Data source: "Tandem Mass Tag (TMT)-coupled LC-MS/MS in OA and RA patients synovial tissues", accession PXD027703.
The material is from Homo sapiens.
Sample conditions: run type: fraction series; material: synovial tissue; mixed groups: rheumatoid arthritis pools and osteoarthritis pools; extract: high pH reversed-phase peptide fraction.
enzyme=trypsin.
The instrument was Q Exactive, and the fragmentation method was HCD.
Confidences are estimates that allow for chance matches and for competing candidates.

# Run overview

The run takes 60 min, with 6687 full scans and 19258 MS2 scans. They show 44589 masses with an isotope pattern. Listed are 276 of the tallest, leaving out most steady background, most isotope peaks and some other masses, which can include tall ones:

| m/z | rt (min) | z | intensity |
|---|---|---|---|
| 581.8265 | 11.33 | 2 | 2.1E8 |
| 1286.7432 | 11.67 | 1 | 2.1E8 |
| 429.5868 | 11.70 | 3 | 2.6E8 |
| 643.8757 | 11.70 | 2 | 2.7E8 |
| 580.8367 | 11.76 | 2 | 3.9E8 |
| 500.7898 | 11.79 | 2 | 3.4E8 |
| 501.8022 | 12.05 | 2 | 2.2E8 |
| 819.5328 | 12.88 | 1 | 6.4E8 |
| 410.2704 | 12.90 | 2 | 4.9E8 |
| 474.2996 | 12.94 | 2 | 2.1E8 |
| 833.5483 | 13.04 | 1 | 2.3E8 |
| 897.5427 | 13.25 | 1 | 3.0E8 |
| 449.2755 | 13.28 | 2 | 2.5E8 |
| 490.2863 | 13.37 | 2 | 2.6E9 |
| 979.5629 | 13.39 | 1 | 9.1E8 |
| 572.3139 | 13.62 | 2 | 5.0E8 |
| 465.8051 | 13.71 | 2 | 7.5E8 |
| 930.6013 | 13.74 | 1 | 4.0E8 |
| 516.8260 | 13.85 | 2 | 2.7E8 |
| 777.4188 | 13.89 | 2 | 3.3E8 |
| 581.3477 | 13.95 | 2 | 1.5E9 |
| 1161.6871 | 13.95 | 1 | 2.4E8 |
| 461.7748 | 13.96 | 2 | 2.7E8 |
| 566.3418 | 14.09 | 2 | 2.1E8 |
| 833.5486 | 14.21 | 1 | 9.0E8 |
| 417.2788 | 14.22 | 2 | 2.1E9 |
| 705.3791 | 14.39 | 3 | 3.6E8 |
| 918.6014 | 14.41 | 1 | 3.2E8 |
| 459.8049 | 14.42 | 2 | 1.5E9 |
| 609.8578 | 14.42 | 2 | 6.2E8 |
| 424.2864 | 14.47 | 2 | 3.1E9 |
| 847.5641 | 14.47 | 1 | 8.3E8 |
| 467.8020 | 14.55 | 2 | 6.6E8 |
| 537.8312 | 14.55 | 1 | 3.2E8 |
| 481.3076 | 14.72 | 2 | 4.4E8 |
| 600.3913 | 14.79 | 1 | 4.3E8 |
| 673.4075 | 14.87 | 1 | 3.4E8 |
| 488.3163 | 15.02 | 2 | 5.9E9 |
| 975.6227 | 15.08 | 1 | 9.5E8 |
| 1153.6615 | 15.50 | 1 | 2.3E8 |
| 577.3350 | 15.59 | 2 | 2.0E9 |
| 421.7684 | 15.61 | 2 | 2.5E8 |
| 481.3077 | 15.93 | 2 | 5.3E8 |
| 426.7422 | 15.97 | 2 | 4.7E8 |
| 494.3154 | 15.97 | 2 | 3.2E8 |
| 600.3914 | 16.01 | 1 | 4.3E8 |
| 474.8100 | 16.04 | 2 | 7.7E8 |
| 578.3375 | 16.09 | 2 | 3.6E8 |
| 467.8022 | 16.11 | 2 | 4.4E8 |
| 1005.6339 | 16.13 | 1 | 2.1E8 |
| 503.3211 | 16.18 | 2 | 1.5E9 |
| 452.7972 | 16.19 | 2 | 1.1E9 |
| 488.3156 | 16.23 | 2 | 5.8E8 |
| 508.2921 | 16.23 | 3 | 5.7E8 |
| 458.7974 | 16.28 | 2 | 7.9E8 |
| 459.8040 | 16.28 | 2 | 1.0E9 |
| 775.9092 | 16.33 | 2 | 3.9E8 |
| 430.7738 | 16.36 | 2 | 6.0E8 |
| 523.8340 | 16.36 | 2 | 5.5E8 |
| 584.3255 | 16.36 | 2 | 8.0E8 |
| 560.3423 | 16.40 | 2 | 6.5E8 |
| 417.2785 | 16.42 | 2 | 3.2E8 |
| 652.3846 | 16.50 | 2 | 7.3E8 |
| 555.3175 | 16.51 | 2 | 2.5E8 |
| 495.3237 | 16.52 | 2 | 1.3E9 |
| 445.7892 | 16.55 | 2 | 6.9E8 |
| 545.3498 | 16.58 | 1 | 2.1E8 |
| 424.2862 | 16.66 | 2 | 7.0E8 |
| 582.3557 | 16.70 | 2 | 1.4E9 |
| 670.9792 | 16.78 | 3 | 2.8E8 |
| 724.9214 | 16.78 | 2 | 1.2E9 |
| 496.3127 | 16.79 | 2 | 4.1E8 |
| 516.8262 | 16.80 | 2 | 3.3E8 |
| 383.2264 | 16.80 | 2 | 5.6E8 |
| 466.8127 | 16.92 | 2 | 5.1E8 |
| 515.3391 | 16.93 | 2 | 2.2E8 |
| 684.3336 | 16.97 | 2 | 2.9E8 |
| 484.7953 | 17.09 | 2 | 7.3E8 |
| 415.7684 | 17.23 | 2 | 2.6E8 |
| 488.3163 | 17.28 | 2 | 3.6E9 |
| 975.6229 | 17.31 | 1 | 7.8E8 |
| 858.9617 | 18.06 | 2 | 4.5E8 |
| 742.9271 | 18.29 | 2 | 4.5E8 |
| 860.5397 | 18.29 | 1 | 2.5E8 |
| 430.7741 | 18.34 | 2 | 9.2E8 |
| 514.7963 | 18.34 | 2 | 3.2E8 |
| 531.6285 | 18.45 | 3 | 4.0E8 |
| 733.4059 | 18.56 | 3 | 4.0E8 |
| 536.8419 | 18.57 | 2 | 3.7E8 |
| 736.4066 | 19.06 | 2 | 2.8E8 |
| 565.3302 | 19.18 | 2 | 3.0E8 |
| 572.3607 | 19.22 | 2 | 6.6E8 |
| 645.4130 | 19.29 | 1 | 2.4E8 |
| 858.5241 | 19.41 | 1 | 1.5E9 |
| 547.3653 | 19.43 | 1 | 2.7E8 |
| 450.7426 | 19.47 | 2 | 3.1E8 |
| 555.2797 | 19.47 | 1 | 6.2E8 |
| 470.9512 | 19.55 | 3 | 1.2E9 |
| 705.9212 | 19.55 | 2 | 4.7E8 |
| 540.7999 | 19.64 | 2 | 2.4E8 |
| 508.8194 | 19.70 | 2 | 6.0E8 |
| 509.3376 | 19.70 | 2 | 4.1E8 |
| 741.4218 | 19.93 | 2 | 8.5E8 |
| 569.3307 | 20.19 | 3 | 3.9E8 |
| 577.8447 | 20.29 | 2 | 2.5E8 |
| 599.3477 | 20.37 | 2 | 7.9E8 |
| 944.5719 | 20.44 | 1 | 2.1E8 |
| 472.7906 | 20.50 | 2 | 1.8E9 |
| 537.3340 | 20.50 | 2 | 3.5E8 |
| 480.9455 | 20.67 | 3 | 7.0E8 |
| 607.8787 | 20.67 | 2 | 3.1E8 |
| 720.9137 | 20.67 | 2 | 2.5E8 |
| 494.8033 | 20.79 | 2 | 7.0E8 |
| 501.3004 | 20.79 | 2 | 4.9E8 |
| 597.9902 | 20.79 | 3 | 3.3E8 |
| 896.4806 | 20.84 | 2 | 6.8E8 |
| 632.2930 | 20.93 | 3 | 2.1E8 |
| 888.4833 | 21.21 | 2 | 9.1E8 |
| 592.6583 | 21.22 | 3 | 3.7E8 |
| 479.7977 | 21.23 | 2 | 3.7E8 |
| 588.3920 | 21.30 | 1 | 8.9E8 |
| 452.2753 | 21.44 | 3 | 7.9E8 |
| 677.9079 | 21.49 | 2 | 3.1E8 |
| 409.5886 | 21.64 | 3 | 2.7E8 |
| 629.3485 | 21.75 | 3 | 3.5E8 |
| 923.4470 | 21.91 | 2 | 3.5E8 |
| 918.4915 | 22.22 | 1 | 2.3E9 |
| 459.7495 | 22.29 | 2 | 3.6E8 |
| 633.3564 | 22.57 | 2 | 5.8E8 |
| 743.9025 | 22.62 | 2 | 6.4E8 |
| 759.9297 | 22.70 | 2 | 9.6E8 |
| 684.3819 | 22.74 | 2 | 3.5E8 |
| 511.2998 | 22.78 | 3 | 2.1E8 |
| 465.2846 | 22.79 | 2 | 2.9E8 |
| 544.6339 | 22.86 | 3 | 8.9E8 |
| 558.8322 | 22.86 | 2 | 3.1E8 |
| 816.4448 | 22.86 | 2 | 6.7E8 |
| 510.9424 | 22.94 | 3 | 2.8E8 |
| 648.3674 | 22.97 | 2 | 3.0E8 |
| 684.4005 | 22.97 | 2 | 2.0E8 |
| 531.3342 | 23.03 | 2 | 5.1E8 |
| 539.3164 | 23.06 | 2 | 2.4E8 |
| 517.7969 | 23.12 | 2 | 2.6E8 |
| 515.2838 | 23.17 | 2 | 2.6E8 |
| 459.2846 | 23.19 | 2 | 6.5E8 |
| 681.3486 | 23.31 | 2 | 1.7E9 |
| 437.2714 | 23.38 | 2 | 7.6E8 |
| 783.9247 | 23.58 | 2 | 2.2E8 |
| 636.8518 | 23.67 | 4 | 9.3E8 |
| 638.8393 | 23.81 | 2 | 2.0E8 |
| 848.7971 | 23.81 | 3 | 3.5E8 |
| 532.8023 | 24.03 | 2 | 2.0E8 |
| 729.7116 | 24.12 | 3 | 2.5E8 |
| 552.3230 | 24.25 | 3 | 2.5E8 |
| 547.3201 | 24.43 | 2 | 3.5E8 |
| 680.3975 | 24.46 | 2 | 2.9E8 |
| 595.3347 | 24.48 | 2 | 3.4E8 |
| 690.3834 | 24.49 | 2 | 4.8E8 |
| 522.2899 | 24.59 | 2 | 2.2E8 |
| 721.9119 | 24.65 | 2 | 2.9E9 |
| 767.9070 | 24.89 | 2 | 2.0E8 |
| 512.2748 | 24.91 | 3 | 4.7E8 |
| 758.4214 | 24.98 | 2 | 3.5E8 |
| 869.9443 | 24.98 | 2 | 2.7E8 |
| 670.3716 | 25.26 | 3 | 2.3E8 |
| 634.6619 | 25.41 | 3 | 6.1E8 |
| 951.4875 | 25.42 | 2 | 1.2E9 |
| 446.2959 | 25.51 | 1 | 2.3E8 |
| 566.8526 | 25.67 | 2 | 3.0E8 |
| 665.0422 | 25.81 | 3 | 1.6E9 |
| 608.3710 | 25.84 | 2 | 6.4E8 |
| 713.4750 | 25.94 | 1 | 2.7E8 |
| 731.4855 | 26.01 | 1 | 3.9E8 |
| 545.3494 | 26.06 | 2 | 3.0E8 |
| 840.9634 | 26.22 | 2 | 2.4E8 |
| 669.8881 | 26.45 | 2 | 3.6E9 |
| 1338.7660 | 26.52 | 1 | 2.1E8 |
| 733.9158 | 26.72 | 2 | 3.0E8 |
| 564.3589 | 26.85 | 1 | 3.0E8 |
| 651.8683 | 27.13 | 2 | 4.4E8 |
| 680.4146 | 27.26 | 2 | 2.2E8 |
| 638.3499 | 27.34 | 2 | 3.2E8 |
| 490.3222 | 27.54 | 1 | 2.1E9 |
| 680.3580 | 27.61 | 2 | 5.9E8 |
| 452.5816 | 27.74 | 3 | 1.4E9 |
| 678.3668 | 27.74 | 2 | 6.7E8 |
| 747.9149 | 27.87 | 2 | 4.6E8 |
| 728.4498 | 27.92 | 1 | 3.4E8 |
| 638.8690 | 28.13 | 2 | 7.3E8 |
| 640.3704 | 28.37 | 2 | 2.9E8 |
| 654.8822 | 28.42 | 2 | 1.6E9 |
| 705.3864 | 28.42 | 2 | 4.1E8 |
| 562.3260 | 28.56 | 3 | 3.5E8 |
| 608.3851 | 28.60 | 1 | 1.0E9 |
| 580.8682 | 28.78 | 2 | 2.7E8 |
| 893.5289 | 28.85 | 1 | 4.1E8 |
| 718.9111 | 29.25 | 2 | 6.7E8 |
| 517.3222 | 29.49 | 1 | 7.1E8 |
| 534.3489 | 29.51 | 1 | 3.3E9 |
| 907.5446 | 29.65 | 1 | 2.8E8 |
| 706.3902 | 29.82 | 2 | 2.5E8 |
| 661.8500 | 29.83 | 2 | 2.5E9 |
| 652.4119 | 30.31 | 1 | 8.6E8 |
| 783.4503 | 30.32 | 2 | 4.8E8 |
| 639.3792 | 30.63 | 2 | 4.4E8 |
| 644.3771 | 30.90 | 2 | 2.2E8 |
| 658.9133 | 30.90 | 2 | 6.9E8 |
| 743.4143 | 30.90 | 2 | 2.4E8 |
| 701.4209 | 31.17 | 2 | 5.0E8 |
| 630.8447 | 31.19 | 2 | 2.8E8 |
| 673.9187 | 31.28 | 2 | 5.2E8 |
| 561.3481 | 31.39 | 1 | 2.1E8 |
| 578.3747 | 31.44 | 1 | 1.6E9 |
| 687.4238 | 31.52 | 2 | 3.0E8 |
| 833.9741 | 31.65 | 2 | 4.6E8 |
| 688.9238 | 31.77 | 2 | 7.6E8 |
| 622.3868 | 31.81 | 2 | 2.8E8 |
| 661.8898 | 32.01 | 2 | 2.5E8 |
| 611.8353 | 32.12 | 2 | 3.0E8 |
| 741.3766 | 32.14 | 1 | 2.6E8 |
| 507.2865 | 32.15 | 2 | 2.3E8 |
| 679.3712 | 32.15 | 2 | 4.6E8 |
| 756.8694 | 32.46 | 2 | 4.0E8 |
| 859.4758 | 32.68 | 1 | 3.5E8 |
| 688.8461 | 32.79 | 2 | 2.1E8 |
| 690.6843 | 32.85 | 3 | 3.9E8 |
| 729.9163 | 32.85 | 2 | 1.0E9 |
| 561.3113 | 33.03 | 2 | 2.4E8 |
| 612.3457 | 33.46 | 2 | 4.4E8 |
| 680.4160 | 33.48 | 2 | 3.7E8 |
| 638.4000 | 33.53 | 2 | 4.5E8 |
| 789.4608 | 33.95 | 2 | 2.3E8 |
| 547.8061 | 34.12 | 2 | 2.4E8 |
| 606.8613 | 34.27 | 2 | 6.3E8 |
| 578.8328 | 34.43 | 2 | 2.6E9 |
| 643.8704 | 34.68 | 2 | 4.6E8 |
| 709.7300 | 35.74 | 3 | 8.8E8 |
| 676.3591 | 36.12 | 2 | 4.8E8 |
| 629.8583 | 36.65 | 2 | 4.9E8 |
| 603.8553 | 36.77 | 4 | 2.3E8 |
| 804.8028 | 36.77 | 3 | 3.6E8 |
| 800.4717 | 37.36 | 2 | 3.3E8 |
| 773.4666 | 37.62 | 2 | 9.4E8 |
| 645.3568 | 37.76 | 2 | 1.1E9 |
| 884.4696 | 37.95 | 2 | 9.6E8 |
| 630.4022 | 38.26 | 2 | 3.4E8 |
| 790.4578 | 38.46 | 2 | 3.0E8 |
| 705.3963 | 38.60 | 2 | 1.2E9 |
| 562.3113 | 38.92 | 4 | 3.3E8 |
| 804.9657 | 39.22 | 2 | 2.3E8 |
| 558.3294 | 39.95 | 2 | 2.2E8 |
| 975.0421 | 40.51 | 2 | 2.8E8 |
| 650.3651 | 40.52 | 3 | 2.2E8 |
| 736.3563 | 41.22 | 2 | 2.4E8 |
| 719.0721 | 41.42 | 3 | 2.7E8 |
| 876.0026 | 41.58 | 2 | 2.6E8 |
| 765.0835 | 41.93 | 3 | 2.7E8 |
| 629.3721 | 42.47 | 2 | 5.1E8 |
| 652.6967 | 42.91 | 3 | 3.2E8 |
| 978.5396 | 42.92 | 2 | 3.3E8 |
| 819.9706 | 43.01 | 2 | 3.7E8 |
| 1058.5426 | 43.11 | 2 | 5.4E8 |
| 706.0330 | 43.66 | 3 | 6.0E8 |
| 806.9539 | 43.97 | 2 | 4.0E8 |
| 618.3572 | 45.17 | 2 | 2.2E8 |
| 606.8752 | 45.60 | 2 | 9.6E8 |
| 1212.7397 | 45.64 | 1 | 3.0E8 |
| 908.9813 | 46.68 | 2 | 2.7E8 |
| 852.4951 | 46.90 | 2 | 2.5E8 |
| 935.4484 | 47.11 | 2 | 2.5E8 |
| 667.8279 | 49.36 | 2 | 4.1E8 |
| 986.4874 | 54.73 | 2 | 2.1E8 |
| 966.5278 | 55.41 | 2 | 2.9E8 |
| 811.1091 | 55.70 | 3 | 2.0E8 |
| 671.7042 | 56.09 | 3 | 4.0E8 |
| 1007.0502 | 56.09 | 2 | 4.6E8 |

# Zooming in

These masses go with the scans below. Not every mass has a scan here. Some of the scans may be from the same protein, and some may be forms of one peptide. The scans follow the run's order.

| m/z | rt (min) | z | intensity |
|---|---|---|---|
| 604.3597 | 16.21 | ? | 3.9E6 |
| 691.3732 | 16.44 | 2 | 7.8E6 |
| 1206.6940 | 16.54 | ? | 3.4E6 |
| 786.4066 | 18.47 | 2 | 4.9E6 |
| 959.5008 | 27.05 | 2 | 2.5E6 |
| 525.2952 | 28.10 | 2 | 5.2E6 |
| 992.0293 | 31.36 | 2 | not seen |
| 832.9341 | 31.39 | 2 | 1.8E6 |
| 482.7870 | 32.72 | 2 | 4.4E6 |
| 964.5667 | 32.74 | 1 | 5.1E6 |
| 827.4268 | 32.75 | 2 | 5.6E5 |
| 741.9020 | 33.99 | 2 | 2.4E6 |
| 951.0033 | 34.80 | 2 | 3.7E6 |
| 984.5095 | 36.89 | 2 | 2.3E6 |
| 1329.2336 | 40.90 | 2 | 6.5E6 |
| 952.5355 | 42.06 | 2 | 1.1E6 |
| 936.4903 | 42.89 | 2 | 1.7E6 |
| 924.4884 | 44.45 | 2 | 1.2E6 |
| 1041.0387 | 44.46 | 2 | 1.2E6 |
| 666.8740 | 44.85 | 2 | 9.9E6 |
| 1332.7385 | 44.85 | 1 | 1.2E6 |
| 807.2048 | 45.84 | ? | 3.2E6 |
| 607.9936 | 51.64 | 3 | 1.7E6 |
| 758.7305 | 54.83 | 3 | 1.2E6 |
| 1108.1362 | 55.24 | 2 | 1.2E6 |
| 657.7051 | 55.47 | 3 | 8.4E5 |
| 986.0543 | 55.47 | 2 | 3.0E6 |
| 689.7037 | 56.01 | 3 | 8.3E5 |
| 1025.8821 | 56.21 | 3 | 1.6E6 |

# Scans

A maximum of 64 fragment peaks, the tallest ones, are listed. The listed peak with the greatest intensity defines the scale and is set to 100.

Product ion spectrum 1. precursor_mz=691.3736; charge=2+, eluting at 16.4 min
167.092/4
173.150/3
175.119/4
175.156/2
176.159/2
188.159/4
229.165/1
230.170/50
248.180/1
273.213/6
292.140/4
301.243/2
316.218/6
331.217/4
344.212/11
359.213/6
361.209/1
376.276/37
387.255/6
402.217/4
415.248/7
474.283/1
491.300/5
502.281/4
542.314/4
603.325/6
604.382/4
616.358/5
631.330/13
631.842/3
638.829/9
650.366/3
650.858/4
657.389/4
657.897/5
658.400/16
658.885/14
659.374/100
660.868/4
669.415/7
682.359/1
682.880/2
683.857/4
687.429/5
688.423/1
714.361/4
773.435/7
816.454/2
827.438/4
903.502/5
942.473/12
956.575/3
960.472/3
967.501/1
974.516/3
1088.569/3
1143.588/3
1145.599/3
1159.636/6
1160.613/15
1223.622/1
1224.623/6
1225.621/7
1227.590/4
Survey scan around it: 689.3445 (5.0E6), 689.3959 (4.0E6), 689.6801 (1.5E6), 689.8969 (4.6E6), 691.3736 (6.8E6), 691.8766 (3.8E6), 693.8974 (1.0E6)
Ion assignments:
376.276  y1+ +K(tmt)
491.300  y2+ +D
604.382  y3+ +I
967.501  y6+ +SEM(ox)
344.212  b1+ +(tmt)-N
415.248  b2+ +A
502.281  b3+ +S
631.330  b4+ +E
903.502  y6-CH4SO+
714.361  b5-CH4SO+
942.473  b7-CH4SO+
316.218  a1+
387.255  a2+
474.283  a3+
603.325  a4+
659.374  prec-CH4SO++
682.359  prec-H2O++
230.170  cleaved tag
Match: (tmt)-NASEM(ox)IDK(tmt) (0.99)
From: ATP synthase F(1) complex subunit gamma, mitochondrial (ATP5F1C, P36542)

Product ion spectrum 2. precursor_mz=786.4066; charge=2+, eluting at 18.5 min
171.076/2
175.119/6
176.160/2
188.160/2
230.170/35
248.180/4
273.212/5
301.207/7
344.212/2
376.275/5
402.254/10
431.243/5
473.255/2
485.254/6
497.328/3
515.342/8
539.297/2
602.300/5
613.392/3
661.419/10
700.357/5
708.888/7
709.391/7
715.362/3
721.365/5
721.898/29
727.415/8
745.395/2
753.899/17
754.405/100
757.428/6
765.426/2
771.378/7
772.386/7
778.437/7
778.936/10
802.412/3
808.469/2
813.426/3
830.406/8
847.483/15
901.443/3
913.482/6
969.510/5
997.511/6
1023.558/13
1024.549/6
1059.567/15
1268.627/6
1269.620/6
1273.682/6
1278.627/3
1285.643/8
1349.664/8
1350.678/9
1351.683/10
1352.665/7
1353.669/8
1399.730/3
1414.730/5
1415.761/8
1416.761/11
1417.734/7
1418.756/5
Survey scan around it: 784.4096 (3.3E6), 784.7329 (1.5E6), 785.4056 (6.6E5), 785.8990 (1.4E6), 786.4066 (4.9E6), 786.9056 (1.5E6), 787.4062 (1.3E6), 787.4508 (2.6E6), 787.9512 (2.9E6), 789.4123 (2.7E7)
Ion assignments:
175.119  y1+ +R
539.297  y5+
808.469  y8+ +IVG
1023.558  y11+ +GAS
485.254  b3-CH4SO+
813.426  b7-CH4SO+
754.405  prec-CH4SO++
230.170  cleaved tag
Match: (tmt)-GM(ox)DGASIVGPP(ox)GPR (0.35); other (0.65)
From: Collagen alpha-1(XV) chain (COL15A1, P39059), if the peptide is right

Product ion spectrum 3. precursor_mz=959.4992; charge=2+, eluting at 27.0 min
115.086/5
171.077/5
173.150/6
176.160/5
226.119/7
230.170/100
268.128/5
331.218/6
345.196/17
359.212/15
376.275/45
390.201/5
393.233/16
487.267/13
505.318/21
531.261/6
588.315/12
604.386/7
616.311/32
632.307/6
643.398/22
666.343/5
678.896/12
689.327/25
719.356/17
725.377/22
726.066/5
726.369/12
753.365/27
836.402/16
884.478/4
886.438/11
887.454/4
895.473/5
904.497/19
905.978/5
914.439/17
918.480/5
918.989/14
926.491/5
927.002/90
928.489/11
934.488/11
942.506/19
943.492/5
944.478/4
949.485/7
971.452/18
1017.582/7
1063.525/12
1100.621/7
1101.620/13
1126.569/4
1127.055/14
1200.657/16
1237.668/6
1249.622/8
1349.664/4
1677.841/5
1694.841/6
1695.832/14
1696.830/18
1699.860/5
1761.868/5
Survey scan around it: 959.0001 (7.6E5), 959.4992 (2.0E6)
Ion assignments:
376.275  y1+ +K(tmt)
505.318  y2+ +E
604.386  y3+ +V
904.497  y5+ +NW
1017.582  y6+ +I
359.212  b1+ +(tmt)-E
487.267  b2+ +Q
616.311  b3+ +E
753.365  b4+ +H
1100.621  y7-CH4SO+
836.402  b5-CH4SO+
949.485  b6-CH4SO+
1063.525  b7-CH4SO+
331.218  a1+
588.315  a3+
725.377  a4+
927.002  prec-CH4SO++
230.170  cleaved tag
1101.620  y7-CH4SO+ isotope
Match: (tmt)-EQEHM(ox)INWVEK(tmt) picked at isotope +1 (0.99)
From: ATP synthase peripheral stalk subunit b, mitochondrial (ATP5PB, P24539)

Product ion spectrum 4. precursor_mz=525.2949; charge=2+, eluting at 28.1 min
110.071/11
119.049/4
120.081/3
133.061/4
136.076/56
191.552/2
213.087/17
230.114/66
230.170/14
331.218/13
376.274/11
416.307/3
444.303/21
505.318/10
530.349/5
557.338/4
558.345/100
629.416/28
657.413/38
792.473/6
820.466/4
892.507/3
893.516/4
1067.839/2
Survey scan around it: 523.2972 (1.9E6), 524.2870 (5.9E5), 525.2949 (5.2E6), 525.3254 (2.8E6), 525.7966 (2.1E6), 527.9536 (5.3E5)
Ion assignments:
133.061  y1+ +N
230.114  y2+ +P
331.218  b1+ +(tmt)-T
444.303  b2+ +I
558.345  b3+ +N
657.413  b4+ +V
213.087  y2-NH3+
416.307  a2+
530.349  a3+
629.416  a4+
136.076  Imm-Y
230.170  cleaved tag
Match: (tmt)-TINVYPN (0.99)
From: NADH dehydrogenase [ubiquinone] 1 beta subcomplex subunit 4 (NDUFB4, O95168)

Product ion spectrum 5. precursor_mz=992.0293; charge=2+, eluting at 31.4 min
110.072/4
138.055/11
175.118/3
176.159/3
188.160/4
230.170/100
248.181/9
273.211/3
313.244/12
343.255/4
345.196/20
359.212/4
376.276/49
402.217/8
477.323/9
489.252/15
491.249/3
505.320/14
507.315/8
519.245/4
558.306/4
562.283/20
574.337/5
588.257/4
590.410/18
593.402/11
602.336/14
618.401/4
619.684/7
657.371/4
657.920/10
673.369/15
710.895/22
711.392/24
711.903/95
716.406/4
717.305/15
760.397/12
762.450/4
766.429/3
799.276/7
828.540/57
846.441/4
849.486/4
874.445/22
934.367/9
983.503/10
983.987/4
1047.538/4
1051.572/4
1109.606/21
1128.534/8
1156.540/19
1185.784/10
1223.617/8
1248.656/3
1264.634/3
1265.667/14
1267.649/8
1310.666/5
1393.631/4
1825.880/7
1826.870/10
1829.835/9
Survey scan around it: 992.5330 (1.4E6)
Ion assignments:
376.276  y1+ +K(tmt)
477.323  y2+ +T
590.410  y3+ +L
762.450  y5+ +GD
849.486  y6+ +S
1109.606  y8+ +PY
1310.666  y10+ +SN
345.196  b1+ +(tmt)-D
402.217  b2+ +G
489.252  b3+ +S
602.336  b4+ +L
673.369  b5+ +A
760.397  b6+ +S
874.445  b7+ +N
1393.631  b12+
574.337  a4+
983.503  prec-NH3++
230.170  cleaved tag
Match: (tmt)-DGSLASNPYSGDLTK(tmt) (0.99)
From: Ubiquitin-associated protein 2-like (UBAP2L, Q14157)

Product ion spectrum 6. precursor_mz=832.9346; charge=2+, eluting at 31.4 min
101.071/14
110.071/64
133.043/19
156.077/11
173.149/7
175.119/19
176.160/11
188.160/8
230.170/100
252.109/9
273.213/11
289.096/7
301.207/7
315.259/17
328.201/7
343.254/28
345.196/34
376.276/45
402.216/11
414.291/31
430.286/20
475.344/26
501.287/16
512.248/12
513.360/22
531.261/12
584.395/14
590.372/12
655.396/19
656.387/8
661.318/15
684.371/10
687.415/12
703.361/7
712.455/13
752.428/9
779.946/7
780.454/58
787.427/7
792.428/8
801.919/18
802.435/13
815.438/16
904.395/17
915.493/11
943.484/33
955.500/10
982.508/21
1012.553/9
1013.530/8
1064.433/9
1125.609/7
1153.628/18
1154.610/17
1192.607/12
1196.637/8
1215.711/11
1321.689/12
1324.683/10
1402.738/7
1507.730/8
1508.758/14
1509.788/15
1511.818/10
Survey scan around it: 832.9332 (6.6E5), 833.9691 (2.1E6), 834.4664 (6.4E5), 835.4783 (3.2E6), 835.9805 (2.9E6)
Ion assignments:
512.248  y4+
343.254  b1+ +(tmt)-L
430.286  b2+ +S
655.396  b4+ +PQ
815.438  b5+ +C(cam)
943.484  b6+ +Q
1153.628  b8+ +PL
315.259  a1+
915.493  a6+
101.071  Imm-Q
110.071  Imm-H
133.043  Imm-C(cam)
230.170  cleaved tag
Match: (tmt)-LSPQC(cam)QPLHNEL (0.99)
From: N-sulphoglucosamine sulphohydrolase (SGSH, P51688)

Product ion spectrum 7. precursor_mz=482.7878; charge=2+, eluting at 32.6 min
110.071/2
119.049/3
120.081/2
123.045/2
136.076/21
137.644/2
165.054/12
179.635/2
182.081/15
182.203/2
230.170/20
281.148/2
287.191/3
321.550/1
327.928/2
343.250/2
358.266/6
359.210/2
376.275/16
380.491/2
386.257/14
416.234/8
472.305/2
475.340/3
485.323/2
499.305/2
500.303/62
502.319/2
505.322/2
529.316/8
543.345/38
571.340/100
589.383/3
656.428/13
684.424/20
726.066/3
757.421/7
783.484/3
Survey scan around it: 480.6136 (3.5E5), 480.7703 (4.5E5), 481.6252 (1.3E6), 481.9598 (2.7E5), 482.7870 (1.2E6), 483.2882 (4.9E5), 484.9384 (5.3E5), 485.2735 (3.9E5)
Ion assignments:
182.081  y1+ +Y
281.148  y2+ +V
287.191  b1+ +(tmt)-G
386.257  b2+ +V
500.303  b3+ +N
571.340  b4+ +A
684.424  b5+ +I
783.484  b6+ +V
358.266  a2+
472.305  a3+
543.345  a4+
656.428  a5+
136.076  Imm-Y
230.170  cleaved tag
Match: (tmt)-GVNAIVY (0.99)
From: ADP-ribosylation factor-like protein 8B (ARL8B, Q9NVJ2)

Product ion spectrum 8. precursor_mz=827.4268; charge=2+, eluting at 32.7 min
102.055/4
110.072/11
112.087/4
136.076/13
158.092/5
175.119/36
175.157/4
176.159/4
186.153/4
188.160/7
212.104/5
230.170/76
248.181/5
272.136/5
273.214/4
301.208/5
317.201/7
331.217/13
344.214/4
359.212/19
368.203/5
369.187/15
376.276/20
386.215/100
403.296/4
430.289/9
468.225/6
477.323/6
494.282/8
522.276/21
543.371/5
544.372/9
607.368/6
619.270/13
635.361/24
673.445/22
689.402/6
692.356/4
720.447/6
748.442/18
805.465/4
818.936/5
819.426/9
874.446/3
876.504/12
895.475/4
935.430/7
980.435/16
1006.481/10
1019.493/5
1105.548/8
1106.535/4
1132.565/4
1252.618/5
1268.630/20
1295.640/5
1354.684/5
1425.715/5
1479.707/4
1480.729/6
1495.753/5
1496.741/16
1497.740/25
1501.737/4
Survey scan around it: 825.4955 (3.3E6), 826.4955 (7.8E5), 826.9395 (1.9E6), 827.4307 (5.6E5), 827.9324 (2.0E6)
Ion assignments:
175.119  y1+ +R
386.215  y3+ +PN
1019.493  y8+
1132.565  y9+ +L
1295.640  y10+ +Y
359.212  b1+ +(tmt)-E
522.276  b2+ +Y
635.361  b3+ +L
748.442  b4+ +L
876.504  b5+ +Q
1268.630  b8+ +YND
158.092  y1-NH3+
272.136  y2-NH3+
368.203  y3-H2O+
369.187  y3-NH3+
331.217  a1+
494.282  a2+
607.368  a3+
720.447  a4+
212.104  PN internal
102.055  Imm-E
112.087  Imm-R-NH3
136.076  Imm-Y
230.170  cleaved tag
Match: (tmt)-EYLLQYNDPNR (0.99)
From: NADH dehydrogenase [ubiquinone] 1 beta subcomplex subunit 4 (NDUFB4, O95168)

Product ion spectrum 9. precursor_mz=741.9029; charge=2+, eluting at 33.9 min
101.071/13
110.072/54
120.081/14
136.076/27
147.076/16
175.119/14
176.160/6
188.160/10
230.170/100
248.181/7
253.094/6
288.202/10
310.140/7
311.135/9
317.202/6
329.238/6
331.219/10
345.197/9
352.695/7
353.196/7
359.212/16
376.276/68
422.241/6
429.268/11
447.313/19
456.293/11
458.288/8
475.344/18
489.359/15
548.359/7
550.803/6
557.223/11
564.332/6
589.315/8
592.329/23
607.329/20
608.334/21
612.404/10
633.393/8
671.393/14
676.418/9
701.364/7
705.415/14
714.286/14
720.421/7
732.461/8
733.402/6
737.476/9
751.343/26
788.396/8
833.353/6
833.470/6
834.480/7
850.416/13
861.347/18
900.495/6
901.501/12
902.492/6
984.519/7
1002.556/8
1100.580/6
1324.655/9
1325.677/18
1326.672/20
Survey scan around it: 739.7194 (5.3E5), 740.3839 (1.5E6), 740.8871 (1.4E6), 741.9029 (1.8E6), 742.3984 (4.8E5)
Ion assignments:
376.276  y1+ +K(tmt)
447.313  y2+ +A
633.393  y3+ +W
732.461  y4+ +V
359.212  b1+ +(tmt)-E
751.343  b4+ +NYD
850.416  b5+ +V
331.219  a1+
136.076  Imm-Y
230.170  cleaved tag
Match: (tmt)-ENYDVWAK(tmt) (0.99)
From: Rho GTPase-activating protein 25 (ARHGAP25, P42331)

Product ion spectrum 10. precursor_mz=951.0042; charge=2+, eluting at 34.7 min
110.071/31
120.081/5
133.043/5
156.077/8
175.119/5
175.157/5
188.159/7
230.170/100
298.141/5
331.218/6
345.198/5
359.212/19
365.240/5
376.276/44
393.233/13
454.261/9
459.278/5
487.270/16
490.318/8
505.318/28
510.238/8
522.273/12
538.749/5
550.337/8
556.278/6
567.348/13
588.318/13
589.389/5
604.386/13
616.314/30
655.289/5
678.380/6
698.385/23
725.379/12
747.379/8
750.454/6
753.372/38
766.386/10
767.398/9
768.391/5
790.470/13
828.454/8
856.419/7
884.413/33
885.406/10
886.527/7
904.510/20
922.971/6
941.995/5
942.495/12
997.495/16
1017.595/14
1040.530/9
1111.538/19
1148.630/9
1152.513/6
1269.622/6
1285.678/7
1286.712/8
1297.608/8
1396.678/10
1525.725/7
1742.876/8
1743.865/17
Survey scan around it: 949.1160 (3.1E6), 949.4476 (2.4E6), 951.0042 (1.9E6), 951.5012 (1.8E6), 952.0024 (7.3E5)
Ion assignments:
376.276  y1+ +K(tmt)
505.318  y2+ +E
604.386  y3+ +V
790.470  y4+ +W
904.510  y5+ +N
1017.595  y6+ +I
1148.630  y7+ +M
1285.678  y8+ +H
359.212  b1+ +(tmt)-E
487.270  b2+ +Q
616.314  b3+ +E
753.372  b4+ +H
884.413  b5+ +M
997.495  b6+ +I
1111.538  b7+ +N
556.278  b7++
1297.608  b8+ +W
1396.678  b9+ +V
1525.725  b10+ +E
331.218  a1+
459.278  a2+
588.318  a3+
725.379  a4+
856.419  a5+
1269.622  a8+
941.995  prec-H2O++
942.495  prec-NH3++
110.071  Imm-H
230.170  cleaved tag
Match: (tmt)-EQEHMINWVEK(tmt) (0.99)
From: ATP synthase peripheral stalk subunit b, mitochondrial (ATP5PB, P24539)

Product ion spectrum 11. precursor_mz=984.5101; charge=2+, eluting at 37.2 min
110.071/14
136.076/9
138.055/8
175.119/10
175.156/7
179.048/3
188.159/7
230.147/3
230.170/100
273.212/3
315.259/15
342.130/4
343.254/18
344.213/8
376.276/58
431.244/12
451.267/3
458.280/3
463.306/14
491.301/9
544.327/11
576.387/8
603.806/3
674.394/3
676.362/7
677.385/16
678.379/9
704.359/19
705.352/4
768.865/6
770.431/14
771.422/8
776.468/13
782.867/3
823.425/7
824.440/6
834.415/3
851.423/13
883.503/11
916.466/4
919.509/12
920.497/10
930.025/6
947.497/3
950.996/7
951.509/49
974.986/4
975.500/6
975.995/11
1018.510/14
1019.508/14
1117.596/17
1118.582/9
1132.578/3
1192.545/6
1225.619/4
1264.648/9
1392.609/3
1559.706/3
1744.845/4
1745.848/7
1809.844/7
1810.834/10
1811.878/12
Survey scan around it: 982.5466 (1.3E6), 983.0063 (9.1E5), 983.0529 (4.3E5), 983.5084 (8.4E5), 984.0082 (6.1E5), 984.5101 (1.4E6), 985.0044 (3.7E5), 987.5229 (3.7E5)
Ion assignments:
376.276  y1+ +K(tmt)
463.306  y2+ +S
576.387  y3+ +I
776.468  y5+ +AE
1117.596  y8+ +PED
1264.648  y9+ +F
344.213  b1+ +(tmt)-N
431.244  b2+ +S
544.327  b3+ +L
704.359  b4+ +C(cam)
851.423  b5+ +F
1192.545  b8+ +PED
1392.609  b10+ +AE
676.362  a4+
823.425  a5+
975.500  prec-H2O++
975.995  prec-NH3++
342.130  PED internal
230.170  cleaved tag
Match: (tmt)-NSLC(cam)FPEDAEISK(tmt) (0.99)
From: Rho-associated protein kinase 2 (ROCK2, O75116)

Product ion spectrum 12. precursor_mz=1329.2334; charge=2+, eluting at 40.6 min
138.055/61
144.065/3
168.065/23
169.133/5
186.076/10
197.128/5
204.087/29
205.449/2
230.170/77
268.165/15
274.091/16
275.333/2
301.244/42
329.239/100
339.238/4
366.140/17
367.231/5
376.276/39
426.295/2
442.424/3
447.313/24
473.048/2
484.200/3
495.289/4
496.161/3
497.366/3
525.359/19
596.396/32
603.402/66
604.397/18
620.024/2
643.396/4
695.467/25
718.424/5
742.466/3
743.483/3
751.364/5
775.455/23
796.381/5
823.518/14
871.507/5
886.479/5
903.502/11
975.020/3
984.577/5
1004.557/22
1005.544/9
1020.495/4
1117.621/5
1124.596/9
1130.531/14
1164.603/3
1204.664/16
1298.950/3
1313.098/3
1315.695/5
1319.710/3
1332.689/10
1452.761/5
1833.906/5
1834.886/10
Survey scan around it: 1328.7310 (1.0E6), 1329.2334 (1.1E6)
Ion assignments: nothing assigned
Match: no confident match

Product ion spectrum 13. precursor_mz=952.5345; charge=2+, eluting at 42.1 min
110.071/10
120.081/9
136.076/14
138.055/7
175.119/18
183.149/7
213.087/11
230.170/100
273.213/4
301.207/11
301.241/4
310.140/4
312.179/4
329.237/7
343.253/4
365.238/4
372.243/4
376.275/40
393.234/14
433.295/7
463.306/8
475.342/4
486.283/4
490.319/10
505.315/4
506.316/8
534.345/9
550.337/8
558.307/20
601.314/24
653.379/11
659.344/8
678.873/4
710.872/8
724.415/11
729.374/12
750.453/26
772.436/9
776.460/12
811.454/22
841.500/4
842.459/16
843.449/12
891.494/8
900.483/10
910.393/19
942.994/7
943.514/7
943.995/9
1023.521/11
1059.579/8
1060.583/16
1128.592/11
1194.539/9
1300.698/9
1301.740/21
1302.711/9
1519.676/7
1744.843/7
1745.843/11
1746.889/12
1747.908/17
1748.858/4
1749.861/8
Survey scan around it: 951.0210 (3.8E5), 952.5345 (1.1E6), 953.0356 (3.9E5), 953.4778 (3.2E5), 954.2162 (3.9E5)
Ion assignments:
376.275  y1+ +K(tmt)
433.295  y2+ +G
534.345  y3+ +T
776.460  y5+ +LE
891.494  y6+ +D
329.237  b1+ +(tmt)-V
558.307  b3+ +ND
659.344  b4+ +T
772.436  b5+ +I
900.483  b6+ +Q
1128.592  b8+ +ID
301.241  a1+
943.514  prec-H2O++
230.170  cleaved tag
Match: (tmt)-VNDTIQIDLETGK(tmt) (0.90)
From: Small ribosomal subunit protein eS4, X isoform (RPS4X, P62701)

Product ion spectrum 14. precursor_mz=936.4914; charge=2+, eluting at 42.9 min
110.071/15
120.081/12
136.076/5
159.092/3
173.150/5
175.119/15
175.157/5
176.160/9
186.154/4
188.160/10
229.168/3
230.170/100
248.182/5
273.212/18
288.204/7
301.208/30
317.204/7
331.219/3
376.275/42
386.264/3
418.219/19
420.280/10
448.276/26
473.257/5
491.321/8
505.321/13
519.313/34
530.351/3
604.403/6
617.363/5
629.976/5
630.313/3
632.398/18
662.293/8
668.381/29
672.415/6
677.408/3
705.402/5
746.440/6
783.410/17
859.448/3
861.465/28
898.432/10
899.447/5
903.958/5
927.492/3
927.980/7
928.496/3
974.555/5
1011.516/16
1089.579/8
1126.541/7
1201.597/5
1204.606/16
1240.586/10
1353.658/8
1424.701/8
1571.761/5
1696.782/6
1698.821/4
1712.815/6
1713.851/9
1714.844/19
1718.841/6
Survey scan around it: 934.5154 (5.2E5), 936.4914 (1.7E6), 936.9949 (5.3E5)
Ion assignments:
376.275  y1+ +K(tmt)
505.321  y2+ +E
668.381  y3+ +Y
783.410  y4+ +D
898.432  y5+ +D
1011.516  y6+ +L
1126.541  y7+ +D
1240.586  y8+ +N
1353.658  y9+ +L
1424.701  y10+ +A
1571.761  y11+ +F
301.208  b1+ +(tmt)-A
448.276  b2+ +F
519.313  b3+ +A
632.398  b4+ +L
746.440  b5+ +N
861.465  b6+ +D
974.555  b7+ +L
1089.579  b8+ +D
1204.606  b9+ +D
273.212  a1+
420.280  a2+
491.321  a3+
604.403  a4+
927.492  prec-H2O++
927.980  prec-NH3++
120.081  Imm-F
136.076  Imm-Y
230.170  cleaved tag
Match: (tmt)-AFALNDLDDYEK(tmt) (0.99)
From: Tubulin--tyrosine ligase-like protein 12 (TTLL12, Q14166)

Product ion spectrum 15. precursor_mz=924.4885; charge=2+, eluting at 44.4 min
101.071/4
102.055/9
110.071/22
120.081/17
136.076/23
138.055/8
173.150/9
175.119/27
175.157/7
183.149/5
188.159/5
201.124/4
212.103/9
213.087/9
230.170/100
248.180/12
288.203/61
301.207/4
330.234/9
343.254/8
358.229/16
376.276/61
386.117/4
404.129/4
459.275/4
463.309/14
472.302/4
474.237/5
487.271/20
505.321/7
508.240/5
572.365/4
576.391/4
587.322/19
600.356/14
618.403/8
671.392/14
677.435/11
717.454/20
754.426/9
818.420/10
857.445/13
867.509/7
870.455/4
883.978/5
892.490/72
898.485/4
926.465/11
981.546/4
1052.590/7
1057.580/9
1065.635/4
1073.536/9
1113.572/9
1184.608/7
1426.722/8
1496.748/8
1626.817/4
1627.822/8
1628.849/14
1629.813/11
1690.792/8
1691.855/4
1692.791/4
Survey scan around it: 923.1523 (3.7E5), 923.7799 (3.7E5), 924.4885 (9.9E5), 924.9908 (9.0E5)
Ion assignments:
175.119  y1+ +R
288.203  y2+ +L
358.229  b1+ +(tmt)-Q
487.271  b2+ +E
600.356  b3+ +L
671.392  b4+ +A
754.426  b5-CH4SO+
867.509  b6-CH4SO+
1052.590  b8-CH4SO+
330.234  a1+
459.275  a2+
572.365  a3+
892.490  prec-CH4SO++
101.071  Imm-Q
102.055  Imm-E
230.170  cleaved tag
Match: (tmt)-QELAM(ox)LNAVTEDLR (0.99)
From: Scavenger receptor class A member 5 (SCARA5, Q6ZMJ2)

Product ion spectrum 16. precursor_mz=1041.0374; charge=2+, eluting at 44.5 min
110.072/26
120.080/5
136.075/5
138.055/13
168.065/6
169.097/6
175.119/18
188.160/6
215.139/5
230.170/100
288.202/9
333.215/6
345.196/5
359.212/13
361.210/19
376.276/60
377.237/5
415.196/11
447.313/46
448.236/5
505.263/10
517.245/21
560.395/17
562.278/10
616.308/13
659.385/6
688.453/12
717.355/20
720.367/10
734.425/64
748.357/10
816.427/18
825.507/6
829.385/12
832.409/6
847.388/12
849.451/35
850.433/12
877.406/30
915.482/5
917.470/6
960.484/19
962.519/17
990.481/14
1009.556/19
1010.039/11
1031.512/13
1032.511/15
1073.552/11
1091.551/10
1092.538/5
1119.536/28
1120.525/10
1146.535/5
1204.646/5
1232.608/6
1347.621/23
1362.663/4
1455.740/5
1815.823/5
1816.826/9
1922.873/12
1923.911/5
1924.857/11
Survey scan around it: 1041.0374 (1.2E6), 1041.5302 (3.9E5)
Ion assignments:
376.276  y1+ +K(tmt)
447.313  y2+ +A
734.425  y5+ +GTE
849.451  y6+ +N(deam)
962.519  y7+ +L
1091.551  y8+ +E
1204.646  y9+ +L
361.210  b1+ +(tmt)-M
448.236  b2+ +S
505.263  b3+ +G
562.278  b4+ +G
748.357  b5+ +W
877.406  b6+ +E
990.481  b7+ +L
1119.536  b8+ +E
1232.608  b9+ +L
1347.621  b10+ +N(deam)
659.385  y4-H2O+
832.409  y6-NH3+
1073.552  y8-H2O+
333.215  a1+
720.367  a5+
1032.511  prec-NH3++
230.170  cleaved tag
Match: (tmt)-MSGGWELELN(deam)GTEAK(tmt) (0.99)
From: Complement component 1 Q subcomponent-binding protein, mitochondrial (C1QBP, Q07021)

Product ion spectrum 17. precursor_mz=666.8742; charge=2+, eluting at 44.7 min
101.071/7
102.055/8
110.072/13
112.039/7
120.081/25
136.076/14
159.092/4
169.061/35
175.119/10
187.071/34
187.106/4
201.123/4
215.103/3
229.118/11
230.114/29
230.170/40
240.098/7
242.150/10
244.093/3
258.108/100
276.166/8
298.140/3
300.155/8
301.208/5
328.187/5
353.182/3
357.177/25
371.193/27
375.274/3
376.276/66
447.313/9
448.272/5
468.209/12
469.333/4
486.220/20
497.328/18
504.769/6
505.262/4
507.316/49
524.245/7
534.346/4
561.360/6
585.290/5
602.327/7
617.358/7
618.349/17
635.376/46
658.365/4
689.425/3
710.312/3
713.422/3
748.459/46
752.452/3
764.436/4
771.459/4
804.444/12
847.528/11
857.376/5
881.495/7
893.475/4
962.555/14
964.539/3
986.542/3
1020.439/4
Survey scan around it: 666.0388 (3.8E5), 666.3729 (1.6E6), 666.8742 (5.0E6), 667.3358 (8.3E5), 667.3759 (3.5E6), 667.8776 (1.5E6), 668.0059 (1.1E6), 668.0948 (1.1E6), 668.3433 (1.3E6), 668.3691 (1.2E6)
Ion assignments:
376.276  y1+ +K(tmt)
507.316  y2+ +M
635.376  y3+ +Q
748.459  y4+ +L
847.528  y5+ +V
962.555  y6+ +D
187.071  b2+ +(ac)-SG
258.108  b3+ +A
371.193  b4+ +L
486.220  b5+ +D
585.290  b6+ +V
618.349  y3-NH3+
169.061  b2-H2O+
240.098  b3-H2O+
353.182  b4-H2O+
468.209  b5-H2O+
102.055  a1+
230.114  a3+
658.365  prec-NH3++
187.106  DV-CO internal
201.123  LD-CO internal
215.103  DV internal
229.118  LD internal
242.150  LQ internal
300.155  ALD internal
328.187  LDV internal
357.177  GALD internal
101.071  Imm-Q
230.170  cleaved tag
Match: (ac)-SGALDVLQMK(tmt) (0.99)
From: Small ribosomal subunit protein uS2B (RPSA2, A0A8I5KQE6) (or a close relative)

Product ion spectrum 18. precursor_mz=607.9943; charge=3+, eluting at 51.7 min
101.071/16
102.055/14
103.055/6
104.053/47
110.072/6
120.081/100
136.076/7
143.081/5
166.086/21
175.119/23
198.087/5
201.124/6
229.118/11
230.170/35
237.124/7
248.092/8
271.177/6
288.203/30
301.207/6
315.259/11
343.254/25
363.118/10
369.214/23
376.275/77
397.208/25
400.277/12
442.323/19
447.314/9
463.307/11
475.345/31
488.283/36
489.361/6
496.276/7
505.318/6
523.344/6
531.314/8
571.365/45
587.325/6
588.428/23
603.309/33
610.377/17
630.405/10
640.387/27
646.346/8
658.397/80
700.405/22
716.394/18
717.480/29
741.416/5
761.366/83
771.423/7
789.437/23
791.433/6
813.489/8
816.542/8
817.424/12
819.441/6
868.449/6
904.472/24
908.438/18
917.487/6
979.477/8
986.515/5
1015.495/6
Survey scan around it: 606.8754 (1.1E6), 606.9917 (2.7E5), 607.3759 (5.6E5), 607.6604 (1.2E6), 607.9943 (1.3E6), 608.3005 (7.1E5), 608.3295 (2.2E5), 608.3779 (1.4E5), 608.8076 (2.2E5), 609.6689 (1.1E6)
Ion assignments:
175.119  y1+ +R
288.203  y2+ +I
488.283  y4+ +AE
603.309  y5+ +D
716.394  y6+ +L
904.472  y8+ +ST
343.254  b1+ +(tmt)-I
442.323  b2+ +V
571.365  b3+ +E
658.397  b4+ +S
789.437  b5+ +M
271.177  y2-NH3+
640.387  b4-H2O+
771.423  b5-H2O+
986.515  b7-H2O+
315.259  a1+
630.405  a4+
101.071  Imm-Q
102.055  Imm-E
104.053  Imm-M
230.170  cleaved tag
Match: (tmt)-IVESMQSTLDAEIR picked at isotope +1 (0.90)
From: Myosin-1 (MYH1, P12882) (or a close relative)

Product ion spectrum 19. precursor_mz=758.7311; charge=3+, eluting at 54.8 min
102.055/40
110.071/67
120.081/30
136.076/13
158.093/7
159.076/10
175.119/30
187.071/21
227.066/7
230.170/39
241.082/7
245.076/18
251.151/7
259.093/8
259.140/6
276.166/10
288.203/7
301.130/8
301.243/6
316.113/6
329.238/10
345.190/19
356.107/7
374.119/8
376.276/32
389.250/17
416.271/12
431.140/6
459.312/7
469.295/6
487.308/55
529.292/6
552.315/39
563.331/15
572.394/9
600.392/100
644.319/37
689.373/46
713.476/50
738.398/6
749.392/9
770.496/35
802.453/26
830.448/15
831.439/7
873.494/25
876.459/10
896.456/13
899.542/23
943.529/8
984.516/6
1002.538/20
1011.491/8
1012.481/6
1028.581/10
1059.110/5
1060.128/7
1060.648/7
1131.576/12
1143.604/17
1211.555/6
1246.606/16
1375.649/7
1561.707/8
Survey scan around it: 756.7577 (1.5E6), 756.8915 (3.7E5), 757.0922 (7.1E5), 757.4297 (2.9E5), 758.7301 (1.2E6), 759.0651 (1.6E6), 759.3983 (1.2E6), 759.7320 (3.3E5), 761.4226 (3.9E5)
Ion assignments:
175.119  y1+ +R
802.453  y6+
1143.604  y9+ +M(ox)PP
873.494  b5+
1002.538  b6+ +E
1131.576  b7+ +E
1375.649  b9+ +M(ox)P
158.093  y1-NH3+
984.516  b6-H2O+
102.055  Imm-E
230.170  cleaved tag
Match: (ac)-LSC(cam)LK(tmt)EEM(ox)PPQELTRR (0.35); other (0.65)
From: Probable guanine nucleotide exchange factor MCF2L2 (MCF2L2, Q86YR7), if the peptide is right

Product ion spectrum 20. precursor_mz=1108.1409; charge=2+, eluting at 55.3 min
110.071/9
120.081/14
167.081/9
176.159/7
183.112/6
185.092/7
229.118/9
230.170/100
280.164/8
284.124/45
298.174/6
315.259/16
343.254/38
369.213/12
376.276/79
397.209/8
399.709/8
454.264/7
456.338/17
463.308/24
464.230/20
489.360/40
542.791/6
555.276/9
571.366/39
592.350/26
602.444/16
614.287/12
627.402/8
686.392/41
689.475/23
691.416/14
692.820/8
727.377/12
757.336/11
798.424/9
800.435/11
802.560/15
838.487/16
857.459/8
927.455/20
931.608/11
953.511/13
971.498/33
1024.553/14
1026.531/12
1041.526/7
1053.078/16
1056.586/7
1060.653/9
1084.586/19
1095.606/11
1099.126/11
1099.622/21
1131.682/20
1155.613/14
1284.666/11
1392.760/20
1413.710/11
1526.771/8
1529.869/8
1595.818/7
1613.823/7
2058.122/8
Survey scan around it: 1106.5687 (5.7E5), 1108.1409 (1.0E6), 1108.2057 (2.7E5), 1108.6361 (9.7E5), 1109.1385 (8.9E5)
Ion assignments:
376.276  y1+ +K(tmt)
489.360  y2+ +L
602.444  y3+ +I
689.475  y4+ +S
802.560  y5+ +L
931.608  y6+ +E
1060.653  y7+ +E
1131.682  y8+ +A
1529.869  y12+
343.254  b1+ +(tmt)-L
456.338  b2+ +L
571.366  b3+ +D
686.392  b4+ +D
800.435  b5+ +N
857.459  b6+ +G
971.498  b7+ +N
1084.586  b8+ +I
1155.613  b9+ +A
1284.666  b10+ +E
1413.710  b11+ +E
1613.823  b13+ +LS
1595.818  b13-H2O+
315.259  a1+
1056.586  a8+
1099.126  prec-H2O++
1099.622  prec-NH3++
229.118  LD internal
230.170  cleaved tag
Match: (tmt)-LLDDNGNIAEELSILK(tmt) (0.90)
From: Selenoprotein F (SELENOF, O60613)

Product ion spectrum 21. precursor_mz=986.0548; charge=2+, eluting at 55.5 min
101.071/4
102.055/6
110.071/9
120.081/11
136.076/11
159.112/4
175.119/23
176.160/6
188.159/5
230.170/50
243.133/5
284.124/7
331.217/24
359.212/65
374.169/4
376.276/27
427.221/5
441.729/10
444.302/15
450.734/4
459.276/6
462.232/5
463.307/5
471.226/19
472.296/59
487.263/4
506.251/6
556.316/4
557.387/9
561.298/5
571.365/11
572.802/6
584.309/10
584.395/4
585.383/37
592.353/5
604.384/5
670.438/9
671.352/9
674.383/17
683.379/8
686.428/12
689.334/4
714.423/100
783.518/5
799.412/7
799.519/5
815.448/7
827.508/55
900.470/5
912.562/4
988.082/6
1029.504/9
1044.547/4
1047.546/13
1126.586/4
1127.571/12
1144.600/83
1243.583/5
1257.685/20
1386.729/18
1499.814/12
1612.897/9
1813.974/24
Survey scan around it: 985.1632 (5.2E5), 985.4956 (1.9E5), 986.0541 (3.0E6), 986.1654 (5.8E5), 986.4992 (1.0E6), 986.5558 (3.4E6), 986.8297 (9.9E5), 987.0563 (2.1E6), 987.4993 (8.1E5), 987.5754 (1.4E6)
Ion assignments:
175.119  y1+ +R
462.232  y4+ +TGE
561.298  y5+ +V
674.383  y6+ +I
1047.546  y9+ +PFE
1144.600  y10+ +P
572.802  y10++
1257.685  y11+ +L
1386.729  y12+ +E
1499.814  y13+ +I
1612.897  y14+ +L
359.212  b1+ +(tmt)-E
472.296  b2+ +L
585.383  b3+ +I
714.423  b4+ +E
827.508  b5+ +L
1126.586  y10-H2O+
1127.571  y10-NH3+
331.217  a1+
444.302  a2+
557.387  a3+
686.428  a4+
799.519  a5+
243.133  IE internal
374.169  PFE internal
471.226  PPFE internal
584.309  PPFEI internal
683.379  PPFEIV internal
102.055  Imm-E
120.081  Imm-F
230.170  cleaved tag
Match: (tmt)-ELIELPPFEIVTGER (0.99)
From: C->U-editing enzyme APOBEC-2 (APOBEC2, Q9Y235)

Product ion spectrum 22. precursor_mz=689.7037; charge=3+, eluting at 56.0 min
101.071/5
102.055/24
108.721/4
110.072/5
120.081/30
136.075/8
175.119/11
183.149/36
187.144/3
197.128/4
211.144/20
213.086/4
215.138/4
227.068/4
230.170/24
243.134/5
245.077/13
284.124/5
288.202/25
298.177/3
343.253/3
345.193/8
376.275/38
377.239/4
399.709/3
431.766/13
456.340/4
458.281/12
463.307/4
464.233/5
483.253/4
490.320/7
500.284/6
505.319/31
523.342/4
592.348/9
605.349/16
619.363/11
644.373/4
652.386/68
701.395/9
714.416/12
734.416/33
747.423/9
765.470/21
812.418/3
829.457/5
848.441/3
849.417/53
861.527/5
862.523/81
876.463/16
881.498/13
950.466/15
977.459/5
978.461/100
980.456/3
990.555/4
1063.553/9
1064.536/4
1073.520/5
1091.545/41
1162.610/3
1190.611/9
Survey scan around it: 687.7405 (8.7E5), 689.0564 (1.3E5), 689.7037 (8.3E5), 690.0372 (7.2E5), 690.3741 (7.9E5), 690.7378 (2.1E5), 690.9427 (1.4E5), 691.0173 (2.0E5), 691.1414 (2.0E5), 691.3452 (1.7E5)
Ion assignments:
175.119  y1+ +R
644.373  y6+
701.395  y7+ +G
829.457  y8+ +Q
1073.520  y10+ +ED
343.253  b1+ +(tmt)-L
456.340  b2+ +I
881.498  b5+ +YDF
812.418  y8-NH3+
464.233  y9-NH3++
101.071  Imm-Q
102.055  Imm-E
120.081  Imm-F
136.075  Imm-Y
230.170  cleaved tag
Match: (tmt)-LIYDFIEDQGGLEAVR (0.90)
From: Actin nucleation-promoting factor WAS (WAS, P42768)

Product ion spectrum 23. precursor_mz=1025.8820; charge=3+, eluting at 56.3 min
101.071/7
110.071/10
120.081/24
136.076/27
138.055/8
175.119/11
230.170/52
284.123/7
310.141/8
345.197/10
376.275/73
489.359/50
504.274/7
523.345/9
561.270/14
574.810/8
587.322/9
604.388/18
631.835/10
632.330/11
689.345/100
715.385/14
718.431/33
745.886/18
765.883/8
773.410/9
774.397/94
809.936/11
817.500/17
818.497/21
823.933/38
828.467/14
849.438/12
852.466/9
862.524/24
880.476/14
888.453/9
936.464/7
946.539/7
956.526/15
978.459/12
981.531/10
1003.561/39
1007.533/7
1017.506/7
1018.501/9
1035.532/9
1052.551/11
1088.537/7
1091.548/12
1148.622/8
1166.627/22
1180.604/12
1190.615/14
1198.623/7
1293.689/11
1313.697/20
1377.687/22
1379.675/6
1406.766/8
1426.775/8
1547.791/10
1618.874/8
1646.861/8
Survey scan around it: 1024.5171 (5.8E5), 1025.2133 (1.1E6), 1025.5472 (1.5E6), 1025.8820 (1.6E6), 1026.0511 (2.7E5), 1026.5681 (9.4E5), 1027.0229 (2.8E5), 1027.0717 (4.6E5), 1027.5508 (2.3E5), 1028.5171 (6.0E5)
Ion assignments: nothing assigned
Match: no peptide assigned

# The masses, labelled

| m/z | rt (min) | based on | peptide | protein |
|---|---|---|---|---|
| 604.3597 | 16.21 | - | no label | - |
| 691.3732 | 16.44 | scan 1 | (tmt)-NASEM(ox)IDK(tmt) | ATP5F1C |
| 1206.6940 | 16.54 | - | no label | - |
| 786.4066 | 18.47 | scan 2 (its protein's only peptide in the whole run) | (tmt)-GM(ox)DGASIVGPP(ox)GPR (only a guess) | COL15A1, if the peptide is right (rests on one peptide) |
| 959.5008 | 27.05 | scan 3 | (tmt)-EQEHM(ox)INWVEK(tmt) picked at isotope +1 | ATP5PB |
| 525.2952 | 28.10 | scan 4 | (tmt)-TINVYPN | NDUFB4 |
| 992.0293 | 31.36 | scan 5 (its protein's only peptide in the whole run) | (tmt)-DGSLASNPYSGDLTK(tmt) | UBAP2L (rests on one peptide) |
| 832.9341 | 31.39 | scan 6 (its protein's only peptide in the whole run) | (tmt)-LSPQC(cam)QPLHNEL | SGSH (rests on one peptide) |
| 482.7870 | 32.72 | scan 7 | (tmt)-GVNAIVY | ARL8B |
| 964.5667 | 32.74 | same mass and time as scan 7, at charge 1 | (tmt)-GVNAIVY | ARL8B |
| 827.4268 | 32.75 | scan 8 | (tmt)-EYLLQYNDPNR | NDUFB4 |
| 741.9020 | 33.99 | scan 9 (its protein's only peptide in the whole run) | (tmt)-ENYDVWAK(tmt) | ARHGAP25 (rests on one peptide) |
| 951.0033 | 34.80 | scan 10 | (tmt)-EQEHMINWVEK(tmt) | ATP5PB |
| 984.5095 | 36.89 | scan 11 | (tmt)-NSLC(cam)FPEDAEISK(tmt) | ROCK2 |
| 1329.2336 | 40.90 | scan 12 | no label | - |
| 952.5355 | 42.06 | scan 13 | (tmt)-VNDTIQIDLETGK(tmt) | RPS4X |
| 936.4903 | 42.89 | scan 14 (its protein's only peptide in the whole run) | (tmt)-AFALNDLDDYEK(tmt) | TTLL12 (rests on one peptide) |
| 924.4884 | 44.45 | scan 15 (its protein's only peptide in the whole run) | (tmt)-QELAM(ox)LNAVTEDLR | SCARA5 (rests on one peptide) |
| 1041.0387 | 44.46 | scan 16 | (tmt)-MSGGWELELN(deam)GTEAK(tmt) | C1QBP |
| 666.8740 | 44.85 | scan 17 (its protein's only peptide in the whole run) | (ac)-SGALDVLQMK(tmt) | RPSA2 (or a close relative) (rests on one peptide) |
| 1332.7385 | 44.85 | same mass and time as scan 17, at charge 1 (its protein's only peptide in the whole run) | (ac)-SGALDVLQMK(tmt) | RPSA2 (or a close relative) (rests on one peptide) |
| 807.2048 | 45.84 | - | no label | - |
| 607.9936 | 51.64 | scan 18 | (tmt)-IVESMQSTLDAEIR picked at isotope +1 | MYH1 (or a close relative) |
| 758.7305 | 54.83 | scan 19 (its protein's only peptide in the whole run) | (ac)-LSC(cam)LK(tmt)EEM(ox)PPQELTRR (only a guess) | MCF2L2, if the peptide is right (rests on one peptide) |
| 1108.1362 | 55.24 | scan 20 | (tmt)-LLDDNGNIAEELSILK(tmt) | SELENOF |
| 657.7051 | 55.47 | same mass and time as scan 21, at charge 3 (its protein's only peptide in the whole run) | (tmt)-ELIELPPFEIVTGER | APOBEC2 (rests on one peptide) |
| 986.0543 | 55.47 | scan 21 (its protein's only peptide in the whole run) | (tmt)-ELIELPPFEIVTGER | APOBEC2 (rests on one peptide) |
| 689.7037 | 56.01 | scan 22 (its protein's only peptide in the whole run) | (tmt)-LIYDFIEDQGGLEAVR | WAS (rests on one peptide) |
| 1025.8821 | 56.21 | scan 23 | no label | - |

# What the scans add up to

- Scans 4 and 8: 2 peptides of NADH dehydrogenase [ubiquinone] 1 beta subcomplex subunit 4 (NDUFB4, O95168). These scans cover residues 46-56 and 73-79 of its 129 residues.